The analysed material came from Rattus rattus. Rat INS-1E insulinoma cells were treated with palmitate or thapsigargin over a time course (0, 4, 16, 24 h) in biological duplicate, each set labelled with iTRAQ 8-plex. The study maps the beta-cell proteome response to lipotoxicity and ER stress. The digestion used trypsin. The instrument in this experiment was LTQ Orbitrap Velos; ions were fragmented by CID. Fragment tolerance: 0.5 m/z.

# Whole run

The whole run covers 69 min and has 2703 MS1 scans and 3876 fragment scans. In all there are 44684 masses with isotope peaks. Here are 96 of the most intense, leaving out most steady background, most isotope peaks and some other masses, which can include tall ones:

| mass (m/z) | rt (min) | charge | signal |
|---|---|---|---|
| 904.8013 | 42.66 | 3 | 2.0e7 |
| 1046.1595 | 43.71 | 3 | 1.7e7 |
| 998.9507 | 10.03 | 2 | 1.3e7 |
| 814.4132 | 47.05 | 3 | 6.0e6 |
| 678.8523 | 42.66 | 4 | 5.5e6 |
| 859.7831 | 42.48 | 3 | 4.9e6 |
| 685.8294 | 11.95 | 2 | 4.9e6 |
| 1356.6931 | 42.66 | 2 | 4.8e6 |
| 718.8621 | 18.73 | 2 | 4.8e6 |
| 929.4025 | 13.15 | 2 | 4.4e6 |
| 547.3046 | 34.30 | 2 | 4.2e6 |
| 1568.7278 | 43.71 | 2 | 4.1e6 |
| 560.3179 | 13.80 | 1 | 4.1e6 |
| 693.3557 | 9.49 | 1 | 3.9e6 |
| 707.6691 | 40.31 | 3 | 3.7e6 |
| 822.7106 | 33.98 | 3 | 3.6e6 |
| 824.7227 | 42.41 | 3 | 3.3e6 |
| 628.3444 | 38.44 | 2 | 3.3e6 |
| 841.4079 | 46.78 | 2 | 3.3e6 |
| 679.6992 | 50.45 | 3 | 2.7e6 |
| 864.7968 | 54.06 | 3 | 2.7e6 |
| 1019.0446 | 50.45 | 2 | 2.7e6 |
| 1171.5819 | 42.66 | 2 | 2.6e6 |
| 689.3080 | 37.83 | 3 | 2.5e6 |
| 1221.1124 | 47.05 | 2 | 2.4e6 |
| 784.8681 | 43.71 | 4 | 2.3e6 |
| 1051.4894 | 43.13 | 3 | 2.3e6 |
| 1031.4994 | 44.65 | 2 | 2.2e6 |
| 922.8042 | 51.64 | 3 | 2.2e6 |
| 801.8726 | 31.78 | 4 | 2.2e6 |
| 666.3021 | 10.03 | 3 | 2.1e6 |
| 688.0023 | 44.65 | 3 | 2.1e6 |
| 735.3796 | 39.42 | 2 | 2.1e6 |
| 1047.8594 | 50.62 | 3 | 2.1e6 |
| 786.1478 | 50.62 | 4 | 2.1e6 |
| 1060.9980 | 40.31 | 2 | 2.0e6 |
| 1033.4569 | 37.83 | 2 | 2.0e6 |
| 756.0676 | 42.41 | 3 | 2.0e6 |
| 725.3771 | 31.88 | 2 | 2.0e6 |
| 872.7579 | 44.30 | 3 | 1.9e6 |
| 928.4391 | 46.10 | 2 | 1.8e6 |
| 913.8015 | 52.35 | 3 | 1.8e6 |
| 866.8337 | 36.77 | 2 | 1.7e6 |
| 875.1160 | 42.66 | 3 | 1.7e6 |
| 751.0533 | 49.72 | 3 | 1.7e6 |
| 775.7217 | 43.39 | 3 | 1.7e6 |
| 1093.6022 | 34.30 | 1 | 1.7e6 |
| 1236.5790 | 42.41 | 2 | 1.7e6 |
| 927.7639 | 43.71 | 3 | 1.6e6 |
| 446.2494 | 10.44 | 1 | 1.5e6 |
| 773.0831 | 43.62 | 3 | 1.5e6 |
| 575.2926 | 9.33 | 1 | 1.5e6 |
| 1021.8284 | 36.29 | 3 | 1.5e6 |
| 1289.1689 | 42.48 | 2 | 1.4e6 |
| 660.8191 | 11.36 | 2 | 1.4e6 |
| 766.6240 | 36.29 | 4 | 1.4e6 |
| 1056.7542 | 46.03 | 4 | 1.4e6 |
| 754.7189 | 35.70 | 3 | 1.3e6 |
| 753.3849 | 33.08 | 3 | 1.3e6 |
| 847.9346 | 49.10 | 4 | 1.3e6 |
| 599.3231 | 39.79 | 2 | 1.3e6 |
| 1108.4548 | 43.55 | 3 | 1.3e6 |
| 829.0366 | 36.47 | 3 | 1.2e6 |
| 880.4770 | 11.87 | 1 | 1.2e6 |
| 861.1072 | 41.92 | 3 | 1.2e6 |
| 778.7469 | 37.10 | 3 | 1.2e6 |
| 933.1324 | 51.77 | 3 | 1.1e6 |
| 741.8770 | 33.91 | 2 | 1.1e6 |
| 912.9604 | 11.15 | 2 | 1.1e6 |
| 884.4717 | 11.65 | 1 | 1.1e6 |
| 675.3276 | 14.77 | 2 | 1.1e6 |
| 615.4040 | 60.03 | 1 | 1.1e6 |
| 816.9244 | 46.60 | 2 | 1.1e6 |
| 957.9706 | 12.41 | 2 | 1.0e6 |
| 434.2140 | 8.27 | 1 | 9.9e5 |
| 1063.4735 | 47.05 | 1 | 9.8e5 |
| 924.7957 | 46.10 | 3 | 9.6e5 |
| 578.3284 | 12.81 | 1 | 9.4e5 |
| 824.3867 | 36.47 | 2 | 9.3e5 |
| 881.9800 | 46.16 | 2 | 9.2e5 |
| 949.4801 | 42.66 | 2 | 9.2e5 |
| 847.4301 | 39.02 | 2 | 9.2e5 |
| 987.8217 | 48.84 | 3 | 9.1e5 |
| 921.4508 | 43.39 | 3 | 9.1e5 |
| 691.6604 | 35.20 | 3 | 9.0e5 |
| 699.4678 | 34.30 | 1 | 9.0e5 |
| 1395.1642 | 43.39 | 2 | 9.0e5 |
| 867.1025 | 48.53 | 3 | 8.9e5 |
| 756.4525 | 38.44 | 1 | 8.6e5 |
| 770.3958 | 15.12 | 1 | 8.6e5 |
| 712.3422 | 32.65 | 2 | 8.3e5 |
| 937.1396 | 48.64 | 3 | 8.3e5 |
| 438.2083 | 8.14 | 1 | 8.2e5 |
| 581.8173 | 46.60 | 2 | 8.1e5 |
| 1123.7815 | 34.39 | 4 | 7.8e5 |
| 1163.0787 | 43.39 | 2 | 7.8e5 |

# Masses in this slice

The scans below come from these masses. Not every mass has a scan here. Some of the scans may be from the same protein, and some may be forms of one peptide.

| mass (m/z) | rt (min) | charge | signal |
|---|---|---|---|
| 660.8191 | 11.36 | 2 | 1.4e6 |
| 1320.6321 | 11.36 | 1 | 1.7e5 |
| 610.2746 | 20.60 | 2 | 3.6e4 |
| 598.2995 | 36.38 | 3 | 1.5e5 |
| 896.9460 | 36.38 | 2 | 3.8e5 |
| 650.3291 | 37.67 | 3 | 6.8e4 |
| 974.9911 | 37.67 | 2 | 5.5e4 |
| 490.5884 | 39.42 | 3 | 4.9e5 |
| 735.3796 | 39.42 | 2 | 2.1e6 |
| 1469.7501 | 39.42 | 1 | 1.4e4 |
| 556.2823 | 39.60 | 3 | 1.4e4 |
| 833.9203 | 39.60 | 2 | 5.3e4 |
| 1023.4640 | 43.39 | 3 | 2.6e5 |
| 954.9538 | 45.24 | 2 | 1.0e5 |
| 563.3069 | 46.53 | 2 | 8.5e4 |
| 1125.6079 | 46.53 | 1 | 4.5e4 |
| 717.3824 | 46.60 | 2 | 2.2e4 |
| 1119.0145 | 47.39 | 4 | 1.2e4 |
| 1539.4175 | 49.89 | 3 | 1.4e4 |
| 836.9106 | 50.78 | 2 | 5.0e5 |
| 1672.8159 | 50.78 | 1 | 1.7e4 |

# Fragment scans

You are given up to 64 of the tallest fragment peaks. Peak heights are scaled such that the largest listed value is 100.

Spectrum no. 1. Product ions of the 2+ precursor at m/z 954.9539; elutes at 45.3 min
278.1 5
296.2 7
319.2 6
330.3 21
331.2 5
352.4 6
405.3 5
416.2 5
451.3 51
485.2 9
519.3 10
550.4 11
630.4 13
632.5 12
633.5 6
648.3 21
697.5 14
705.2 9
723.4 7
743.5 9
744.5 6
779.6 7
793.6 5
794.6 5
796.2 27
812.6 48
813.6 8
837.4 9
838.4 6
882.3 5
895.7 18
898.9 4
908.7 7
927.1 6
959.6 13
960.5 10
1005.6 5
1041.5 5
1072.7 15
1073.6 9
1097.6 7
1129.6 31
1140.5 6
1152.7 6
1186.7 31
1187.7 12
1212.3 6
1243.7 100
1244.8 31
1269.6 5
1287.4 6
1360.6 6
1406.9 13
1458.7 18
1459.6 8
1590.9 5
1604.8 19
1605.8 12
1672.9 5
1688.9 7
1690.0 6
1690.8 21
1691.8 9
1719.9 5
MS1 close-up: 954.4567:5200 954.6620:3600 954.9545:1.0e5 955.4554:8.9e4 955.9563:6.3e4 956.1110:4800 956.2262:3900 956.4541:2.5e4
Interpreted peaks:
- 451.3: y1
- 550.4: y2
- 697.5: y3
- 812.6: y4
- 959.6: y5
- 1072.7: y6
- 1129.6: y7
- 1186.7: y8
- 1243.7: y9
- 1406.9: y10
- 1590.9: y12
- 796.2: y12 2+
- 1719.9: y13
- 319.2: b2
- 416.2: b3
- 723.4: b6
- 837.4: b8
- 1097.6: b10
- 1458.7: b13
- 794.6: y4-H2O
- 485.2: b4-H2O
- 648.3: b5-H2O
- 813.6: y4 isotope
- 838.4: b8 isotope
- 960.5: y5 isotope
- 1073.6: y6 isotope
- 1187.7: y8 isotope
- 1244.8: y9 isotope
- 1459.6: b13 isotope
Potential peptides:
1. (+42.01)-M(+15.99)EPSYGGGLFDM(+15.99)VK(+304.21) (very high, 99%)

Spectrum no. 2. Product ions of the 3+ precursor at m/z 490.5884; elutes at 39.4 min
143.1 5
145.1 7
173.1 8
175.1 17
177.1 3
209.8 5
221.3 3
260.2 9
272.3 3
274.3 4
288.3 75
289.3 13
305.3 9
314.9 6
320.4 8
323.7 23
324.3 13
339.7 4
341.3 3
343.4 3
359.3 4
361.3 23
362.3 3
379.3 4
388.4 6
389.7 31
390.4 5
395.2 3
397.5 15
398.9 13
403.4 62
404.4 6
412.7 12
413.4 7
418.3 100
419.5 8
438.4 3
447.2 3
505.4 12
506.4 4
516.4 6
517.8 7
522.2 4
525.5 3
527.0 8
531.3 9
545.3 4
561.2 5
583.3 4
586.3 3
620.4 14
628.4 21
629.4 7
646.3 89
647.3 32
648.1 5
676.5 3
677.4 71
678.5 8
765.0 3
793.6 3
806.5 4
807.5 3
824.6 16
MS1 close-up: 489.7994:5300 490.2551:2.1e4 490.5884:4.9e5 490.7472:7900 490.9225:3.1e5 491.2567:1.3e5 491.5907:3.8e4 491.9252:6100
Interpreted peaks:
- 175.1: y1
- 288.3: y2
- 403.4: y3
- 531.3: y5
- 646.3: y6
- 323.7: y6 2+
- 793.6: y7
- 397.5: y7 2+
- 418.3: b1
- 505.4: b2
- 620.4: b3
- 677.4: b4
- 824.6: b5
- 412.7: b5 2+
- 390.4: a1
- 404.4: y3 isotope
- 419.5: b1 isotope
- 506.4: b2 isotope
- 647.3: y6 isotope
- 678.5: b4 isotope
Potential peptides:
1. (+304.21)-LSDGFN(+0.98)GADLR (high, 95%)

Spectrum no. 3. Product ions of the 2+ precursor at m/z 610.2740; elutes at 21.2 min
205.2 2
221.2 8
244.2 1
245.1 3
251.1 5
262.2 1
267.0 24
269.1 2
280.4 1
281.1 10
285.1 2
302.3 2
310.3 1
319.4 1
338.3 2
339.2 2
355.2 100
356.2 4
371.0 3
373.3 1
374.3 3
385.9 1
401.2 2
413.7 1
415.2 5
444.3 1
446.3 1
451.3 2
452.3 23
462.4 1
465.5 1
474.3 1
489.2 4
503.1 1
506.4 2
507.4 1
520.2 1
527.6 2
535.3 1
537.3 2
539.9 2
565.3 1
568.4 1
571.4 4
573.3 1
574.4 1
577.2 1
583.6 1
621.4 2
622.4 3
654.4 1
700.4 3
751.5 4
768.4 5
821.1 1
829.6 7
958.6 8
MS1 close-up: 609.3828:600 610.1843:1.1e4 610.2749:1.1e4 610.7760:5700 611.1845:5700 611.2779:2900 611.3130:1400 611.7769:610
Interpreted peaks:
- 768.4: y6
- 452.3: b1
- 700.4: b3
- 829.6: b4
- 958.6: b5
- 245.1: y2-NH3
- 374.3: y3-NH3
- 751.5: y6-NH3
- 571.4: a2
Potential peptides:
1. (+304.21)-M(+15.99)FTEENE (very high, 98%)

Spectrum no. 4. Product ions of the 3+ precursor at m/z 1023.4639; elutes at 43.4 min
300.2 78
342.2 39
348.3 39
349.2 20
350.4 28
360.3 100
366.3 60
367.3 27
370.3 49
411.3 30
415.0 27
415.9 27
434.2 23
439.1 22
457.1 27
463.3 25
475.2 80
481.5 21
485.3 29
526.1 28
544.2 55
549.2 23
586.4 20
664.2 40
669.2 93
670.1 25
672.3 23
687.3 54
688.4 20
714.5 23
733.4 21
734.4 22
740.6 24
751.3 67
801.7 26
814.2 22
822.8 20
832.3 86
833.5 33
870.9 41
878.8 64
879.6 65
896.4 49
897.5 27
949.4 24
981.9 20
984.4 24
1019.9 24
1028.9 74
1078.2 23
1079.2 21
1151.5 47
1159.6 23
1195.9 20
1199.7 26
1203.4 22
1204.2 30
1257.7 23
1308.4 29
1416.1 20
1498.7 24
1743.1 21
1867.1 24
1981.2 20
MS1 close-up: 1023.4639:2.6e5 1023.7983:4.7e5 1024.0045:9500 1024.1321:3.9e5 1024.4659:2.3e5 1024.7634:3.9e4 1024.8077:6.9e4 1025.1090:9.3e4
Interpreted peaks:
- 687.3: y5
- 672.3: y10 2+
- 822.8: y13 2+
- 878.8: y14 2+
- 586.4: y14 3+
- 1028.9: y17 2+
- 1078.2: y18 2+
- 1159.6: y19 2+
- 1203.4: y20 2+
- 434.2: b3
- 549.2: b4
- 664.2: b5
- 751.3: b6
- 1195.9: y9-H2O
- 733.4: b6-H2O
- 896.4: b7-H2O
- 688.4: y5 isotope
- 897.5: b7-H2O isotope
Potential peptides:
1. (+42.01)-M(+15.99)EDDDSYVPSDLTAEERQELENIRR (high, 90%)

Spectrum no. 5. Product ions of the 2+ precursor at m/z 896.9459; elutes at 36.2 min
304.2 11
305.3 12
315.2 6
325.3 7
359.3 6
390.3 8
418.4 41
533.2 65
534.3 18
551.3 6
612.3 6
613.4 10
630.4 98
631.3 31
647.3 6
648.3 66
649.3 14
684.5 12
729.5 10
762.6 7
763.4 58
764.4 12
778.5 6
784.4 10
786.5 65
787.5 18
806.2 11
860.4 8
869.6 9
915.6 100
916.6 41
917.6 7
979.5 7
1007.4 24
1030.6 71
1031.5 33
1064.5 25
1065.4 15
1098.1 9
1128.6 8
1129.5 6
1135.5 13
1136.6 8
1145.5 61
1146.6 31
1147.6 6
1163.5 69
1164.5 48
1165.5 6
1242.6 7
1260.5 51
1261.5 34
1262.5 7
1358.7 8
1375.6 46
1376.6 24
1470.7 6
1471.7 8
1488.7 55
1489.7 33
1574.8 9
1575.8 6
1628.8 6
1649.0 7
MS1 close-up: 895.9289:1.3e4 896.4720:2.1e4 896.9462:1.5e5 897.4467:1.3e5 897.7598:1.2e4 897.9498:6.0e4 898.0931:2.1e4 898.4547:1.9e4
Interpreted peaks:
- 359.3: y3
- 630.4: y6
- 729.5: y7
- 786.5: y8
- 915.6: y9
- 1030.6: y10
- 1145.5: y11
- 1260.5: y12
- 1375.6: y13
- 418.4: b1
- 648.3: b3
- 763.4: b4
- 1007.4: b6
- 1064.5: b7
- 1163.5: b8
- 612.3: y6-H2O
- 613.4: y6-NH3
- 1128.6: y11-NH3
- 1358.7: y13-NH3
- 860.4: b5-H2O
- 390.3: a1
- 979.5: a6
- 1135.5: a8
- 533.2: y5 or b2
- 631.3: y6 isotope
- 649.3: b3 isotope
- 764.4: b4 isotope
- 787.5: y8 isotope
- 916.6: y9 isotope
- 1031.5: y10 isotope
- 1065.4: b7 isotope
- 1129.5: y11-NH3 isotope
- 1146.6: y11 isotope
- 1164.5: b8 isotope
- 1261.5: y12 isotope
- 1376.6: y13 isotope
Potential peptides:
1. (+304.21)-LDDDDEGVPSSALR (very high, 99%)

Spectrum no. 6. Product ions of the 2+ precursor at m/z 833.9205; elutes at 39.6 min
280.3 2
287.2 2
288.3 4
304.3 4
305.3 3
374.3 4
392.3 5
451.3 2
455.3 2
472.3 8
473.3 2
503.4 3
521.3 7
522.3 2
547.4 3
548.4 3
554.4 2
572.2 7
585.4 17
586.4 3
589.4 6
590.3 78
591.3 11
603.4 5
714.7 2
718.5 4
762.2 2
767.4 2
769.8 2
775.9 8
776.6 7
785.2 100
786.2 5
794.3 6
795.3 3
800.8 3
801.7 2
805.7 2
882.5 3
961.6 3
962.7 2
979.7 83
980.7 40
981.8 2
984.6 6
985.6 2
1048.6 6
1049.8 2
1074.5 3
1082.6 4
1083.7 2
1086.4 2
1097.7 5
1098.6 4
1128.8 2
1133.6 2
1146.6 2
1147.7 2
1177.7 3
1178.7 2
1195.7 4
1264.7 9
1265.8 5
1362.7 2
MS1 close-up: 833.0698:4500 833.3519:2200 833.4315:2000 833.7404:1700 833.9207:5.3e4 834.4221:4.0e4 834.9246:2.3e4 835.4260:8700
Interpreted peaks:
- 288.3: y2
- 472.3: y4
- 585.4: y5
- 979.7: y9
- 1146.6: y10
- 392.3: b1
- 521.3: b2
- 1082.6: b7
- 1195.7: b8
- 961.6: y9-H2O
- 1048.6: y10-H3PO4
- 1177.7: y11-H3PO4
- 589.4: y11-H3PO4 2+
- 503.4: b2-H2O
- 590.3: b3-H3PO4
- 984.6: b7-H3PO4
- 1097.7: b8-H3PO4
- 1264.7: a9
- 785.2: parent-H3PO4 2+
- 473.3: y4 isotope
- 522.3: b2 isotope
- 586.4: y5 isotope
- 591.3: b3-H3PO4 isotope
- 980.7: y9 isotope
- 985.6: b7-H3PO4 isotope
- 1049.8: y10-H3PO4 isotope
- 1083.7: b7 isotope
- 1098.6: b8-H3PO4 isotope
- 1147.7: y10 isotope
- 1178.7: y11-H3PO4 isotope
Potential peptides:
1. (+304.21)-SES(+79.97)PPAELPSLR (very high, 99%)

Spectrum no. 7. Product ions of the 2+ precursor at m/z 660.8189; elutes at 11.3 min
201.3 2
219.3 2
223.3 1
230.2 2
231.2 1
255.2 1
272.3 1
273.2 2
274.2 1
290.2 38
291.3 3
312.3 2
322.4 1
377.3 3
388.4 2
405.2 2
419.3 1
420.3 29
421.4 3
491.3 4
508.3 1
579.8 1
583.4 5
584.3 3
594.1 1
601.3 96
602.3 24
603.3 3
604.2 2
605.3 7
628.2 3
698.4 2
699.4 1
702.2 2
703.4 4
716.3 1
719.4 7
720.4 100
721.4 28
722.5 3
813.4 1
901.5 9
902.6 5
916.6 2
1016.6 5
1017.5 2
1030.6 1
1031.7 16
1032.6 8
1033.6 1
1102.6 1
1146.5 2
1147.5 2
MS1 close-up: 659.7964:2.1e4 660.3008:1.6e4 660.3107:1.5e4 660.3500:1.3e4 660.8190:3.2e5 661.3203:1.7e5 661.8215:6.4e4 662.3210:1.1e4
Interpreted peaks:
- 290.2: y2
- 405.2: y3
- 601.3: y5
- 901.5: y8
- 420.3: b1
- 491.3: b2
- 605.3: b3
- 720.4: b4
- 1031.7: b7
- 1146.5: b8
- 583.4: y5-H2O
- 698.4: y6-H2O
- 703.4: b4-NH3
- 421.4: b1 isotope
- 602.3: y5 isotope
- 721.4: b4 isotope
- 902.6: y8 isotope
- 1032.6: b7 isotope
Potential peptides:
1. (+304.21)-DANDPVDDR (very high, 99%)

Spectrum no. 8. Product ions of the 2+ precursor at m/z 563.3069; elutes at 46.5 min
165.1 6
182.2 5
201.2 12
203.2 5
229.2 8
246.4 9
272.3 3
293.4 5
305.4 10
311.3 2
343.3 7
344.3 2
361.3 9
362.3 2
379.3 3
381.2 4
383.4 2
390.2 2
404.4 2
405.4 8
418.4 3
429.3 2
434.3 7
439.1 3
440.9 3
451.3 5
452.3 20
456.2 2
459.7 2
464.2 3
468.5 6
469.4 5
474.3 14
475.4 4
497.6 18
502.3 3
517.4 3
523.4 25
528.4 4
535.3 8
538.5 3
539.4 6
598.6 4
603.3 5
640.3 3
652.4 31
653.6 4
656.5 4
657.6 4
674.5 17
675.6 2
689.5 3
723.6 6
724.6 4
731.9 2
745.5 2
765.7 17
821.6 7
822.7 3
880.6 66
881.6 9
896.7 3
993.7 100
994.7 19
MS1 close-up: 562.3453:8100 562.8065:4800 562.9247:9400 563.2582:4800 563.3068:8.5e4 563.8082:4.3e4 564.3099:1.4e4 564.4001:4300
Interpreted peaks:
- 246.4: y2
- 361.3: y3
- 474.3: y4
- 603.3: y5
- 674.5: y6
- 452.3: b1
- 523.4: b2
- 652.4: b3
- 765.7: b4
- 880.6: b5
- 993.7: b6
- 229.2: y2-NH3
- 343.3: y3-H2O
- 656.5: y6-H2O
- 362.3: y3 isotope
- 475.4: y4 isotope
- 653.6: b3 isotope
- 675.6: y6 isotope
- 881.6: b5 isotope
- 994.7: b6 isotope
Potential peptides:
1. (+304.21)-FAELDIN (very high, 99%)

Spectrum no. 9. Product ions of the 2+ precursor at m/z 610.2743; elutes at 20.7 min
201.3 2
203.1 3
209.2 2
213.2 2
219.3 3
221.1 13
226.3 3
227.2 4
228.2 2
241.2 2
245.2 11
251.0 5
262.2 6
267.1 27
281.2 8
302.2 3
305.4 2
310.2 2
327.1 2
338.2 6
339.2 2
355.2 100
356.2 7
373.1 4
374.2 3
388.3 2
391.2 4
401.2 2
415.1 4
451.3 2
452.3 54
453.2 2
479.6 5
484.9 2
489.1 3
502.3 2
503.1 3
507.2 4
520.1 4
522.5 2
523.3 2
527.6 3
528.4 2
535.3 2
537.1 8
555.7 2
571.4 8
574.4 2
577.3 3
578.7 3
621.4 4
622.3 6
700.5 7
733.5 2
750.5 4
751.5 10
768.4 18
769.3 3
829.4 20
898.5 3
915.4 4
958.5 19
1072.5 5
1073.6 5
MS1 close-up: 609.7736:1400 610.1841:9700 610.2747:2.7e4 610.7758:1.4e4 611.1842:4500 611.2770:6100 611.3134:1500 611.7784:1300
Same precursor as scan 3. Recurring here: that scan's b1, b3, b4, b5 and y6.
Interpreted peaks:
- 262.2: y2
- 391.2: y3
- 621.4: y5
- 768.4: y6
- 452.3: b1
- 700.5: b3
- 829.4: b4
- 958.5: b5
- 1072.5: b6
- 245.2: y2-NH3
- 502.3: y4-H2O
- 503.1: y4-NH3
- 571.4: a2
- 453.2: b1 isotope
- 769.3: y6 isotope
Potential peptides:
1. (+304.21)-M(+15.99)FTEENE (very high, 99%)

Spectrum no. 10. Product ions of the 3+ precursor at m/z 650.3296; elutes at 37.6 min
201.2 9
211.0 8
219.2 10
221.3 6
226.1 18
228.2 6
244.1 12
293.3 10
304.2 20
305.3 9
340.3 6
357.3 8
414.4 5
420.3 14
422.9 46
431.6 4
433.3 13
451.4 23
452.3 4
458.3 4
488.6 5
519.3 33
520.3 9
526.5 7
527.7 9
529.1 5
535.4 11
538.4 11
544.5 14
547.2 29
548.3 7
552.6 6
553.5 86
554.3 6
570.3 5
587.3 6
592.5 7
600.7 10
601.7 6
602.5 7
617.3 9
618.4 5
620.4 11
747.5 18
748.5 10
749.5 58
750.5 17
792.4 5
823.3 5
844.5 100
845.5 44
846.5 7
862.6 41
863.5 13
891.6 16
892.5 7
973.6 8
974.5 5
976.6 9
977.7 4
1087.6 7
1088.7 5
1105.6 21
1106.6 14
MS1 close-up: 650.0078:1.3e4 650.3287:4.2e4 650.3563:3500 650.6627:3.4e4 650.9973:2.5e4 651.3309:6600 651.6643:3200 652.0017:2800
Interpreted peaks:
- 304.2: y2
- 433.3: y3
- 547.2: y4
- 747.5: y6
- 844.5: y7
- 422.9: y7 2+
- 973.6: y8
- 1087.6: y9
- 600.7: y10 2+
- 420.3: b1
- 519.3: b2
- 620.4: b3
- 749.5: b4
- 862.6: b5
- 976.6: b6
- 1105.6: b7
- 553.5: b7 2+
- 617.3: y5-NH3
- 535.4: y9-H2O 2+
- 544.5: y9 2+ or b7-H2O 2+
- 520.3: b2 isotope
- 548.3: y4 isotope
- 618.4: y5-NH3 isotope
- 748.5: y6 isotope
- 750.5: b4 isotope
- 845.5: y7 isotope
- 863.5: b5 isotope
- 974.5: y8 isotope
- 977.7: b6 isotope
- 1106.6: b7 isotope
Potential peptides:
1. (+304.21)-N(+0.98)VTELNEPLSNEER (very high, 98%)

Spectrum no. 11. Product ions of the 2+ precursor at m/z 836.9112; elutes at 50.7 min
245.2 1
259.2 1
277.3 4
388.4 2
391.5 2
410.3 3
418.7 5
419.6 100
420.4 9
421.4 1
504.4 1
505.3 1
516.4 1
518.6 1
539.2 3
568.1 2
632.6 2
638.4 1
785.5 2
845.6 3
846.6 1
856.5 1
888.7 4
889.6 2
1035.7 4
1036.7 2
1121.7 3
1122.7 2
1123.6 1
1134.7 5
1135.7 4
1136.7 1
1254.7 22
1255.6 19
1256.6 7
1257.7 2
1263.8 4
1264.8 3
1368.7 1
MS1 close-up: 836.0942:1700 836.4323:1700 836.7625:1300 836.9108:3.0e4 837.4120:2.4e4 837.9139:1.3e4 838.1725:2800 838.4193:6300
Interpreted peaks:
- 410.3: y3
- 539.2: y4
- 638.4: y5
- 785.5: y6
- 1254.7: y11
- 419.6: b1
- 888.7: b6
- 1035.7: b7
- 1134.7: b8
- 1263.8: b9
- 889.6: b6 isotope
- 1036.7: b7 isotope
- 1135.7: b8 isotope
- 1255.6: y11 isotope
- 1264.8: b9 isotope
Potential peptides:
1. (+304.21)-NPPGFAFVEFED (very high, 99%)

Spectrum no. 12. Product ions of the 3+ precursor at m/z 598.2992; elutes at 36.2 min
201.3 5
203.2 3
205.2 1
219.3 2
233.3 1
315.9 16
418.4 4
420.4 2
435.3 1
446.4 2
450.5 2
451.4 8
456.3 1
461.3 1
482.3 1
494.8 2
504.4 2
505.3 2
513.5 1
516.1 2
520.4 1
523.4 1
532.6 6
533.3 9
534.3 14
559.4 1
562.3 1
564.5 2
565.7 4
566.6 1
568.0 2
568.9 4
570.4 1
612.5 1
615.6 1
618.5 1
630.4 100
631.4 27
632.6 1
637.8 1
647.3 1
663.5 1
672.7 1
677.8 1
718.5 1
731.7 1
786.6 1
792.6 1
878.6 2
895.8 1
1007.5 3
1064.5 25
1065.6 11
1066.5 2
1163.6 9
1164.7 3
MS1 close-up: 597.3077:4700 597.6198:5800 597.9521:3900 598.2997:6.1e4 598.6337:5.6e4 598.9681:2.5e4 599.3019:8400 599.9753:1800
Same neutral mass as scan 5, in a different charge state and at about the same time. Shared peaks include that scan's b1, b6, b7, b8 and y6.
Interpreted peaks:
- 630.4: y6
- 315.9: y6 2+
- 418.4: b1
- 1007.5: b6
- 504.4: b6 2+
- 1064.5: b7
- 1163.6: b8
- 564.5: y11-H2O 2+
- 631.4: y6 isotope
- 1065.6: b7 isotope
- 1164.7: b8 isotope
Potential peptides:
1. (+304.21)-LDDDDEGVPSSALR (very high, 99%)

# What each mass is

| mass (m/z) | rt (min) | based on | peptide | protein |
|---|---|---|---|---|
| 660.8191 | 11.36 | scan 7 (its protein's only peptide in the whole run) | (+304.21)-DANDPVDDR | Prpf6 (rests on one peptide) |
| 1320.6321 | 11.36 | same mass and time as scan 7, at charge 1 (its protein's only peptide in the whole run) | (+304.21)-DANDPVDDR | Prpf6 (rests on one peptide) |
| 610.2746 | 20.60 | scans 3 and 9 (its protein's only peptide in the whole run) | (+304.21)-M(+15.99)FTEENE | Ggps1 (rests on one peptide) |
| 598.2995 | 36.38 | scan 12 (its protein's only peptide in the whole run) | (+304.21)-LDDDDEGVPSSALR | Cdk5 (rests on one peptide) |
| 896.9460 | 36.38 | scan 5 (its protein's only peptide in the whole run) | (+304.21)-LDDDDEGVPSSALR | Cdk5 (rests on one peptide) |
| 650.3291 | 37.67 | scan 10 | (+304.21)-N(+0.98)VTELNEPLSNEER | Ywhag |
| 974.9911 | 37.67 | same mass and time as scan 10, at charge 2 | (+304.21)-N(+0.98)VTELNEPLSNEER | Ywhag |
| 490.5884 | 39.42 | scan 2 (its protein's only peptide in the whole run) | (+304.21)-LSDGFN(+0.98)GADLR | Psmc6 (rests on one peptide) |
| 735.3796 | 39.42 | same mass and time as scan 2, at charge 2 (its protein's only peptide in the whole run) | (+304.21)-LSDGFN(+0.98)GADLR | Psmc6 (rests on one peptide) |
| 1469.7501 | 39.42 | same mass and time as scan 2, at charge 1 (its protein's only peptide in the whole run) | (+304.21)-LSDGFN(+0.98)GADLR | Psmc6 (rests on one peptide) |
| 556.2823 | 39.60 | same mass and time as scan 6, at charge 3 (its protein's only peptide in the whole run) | (+304.21)-SES(+79.97)PPAELPSLR | Trip12 (rests on one peptide) |
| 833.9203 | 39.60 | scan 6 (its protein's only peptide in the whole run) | (+304.21)-SES(+79.97)PPAELPSLR | Trip12 (rests on one peptide) |
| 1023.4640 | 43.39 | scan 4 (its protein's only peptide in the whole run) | (+42.01)-M(+15.99)EDDDSYVPSDLTAEERQELENIRR | Cyth1 (rests on one peptide) |
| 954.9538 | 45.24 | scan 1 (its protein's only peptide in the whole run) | (+42.01)-M(+15.99)EPSYGGGLFDM(+15.99)VK(+304.21) | Dnajc6 (rests on one peptide) |
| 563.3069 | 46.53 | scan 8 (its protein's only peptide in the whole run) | (+304.21)-FAELDIN | Ctps2 (rests on one peptide) |
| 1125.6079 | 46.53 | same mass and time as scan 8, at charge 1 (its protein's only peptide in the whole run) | (+304.21)-FAELDIN | Ctps2 (rests on one peptide) |
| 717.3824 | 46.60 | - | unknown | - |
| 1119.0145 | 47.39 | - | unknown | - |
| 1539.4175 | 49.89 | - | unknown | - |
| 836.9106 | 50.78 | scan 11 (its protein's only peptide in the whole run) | (+304.21)-NPPGFAFVEFED | Srsf3 (rests on one peptide) |
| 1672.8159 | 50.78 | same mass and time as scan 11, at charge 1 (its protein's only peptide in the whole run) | (+304.21)-NPPGFAFVEFED | Srsf3 (rests on one peptide) |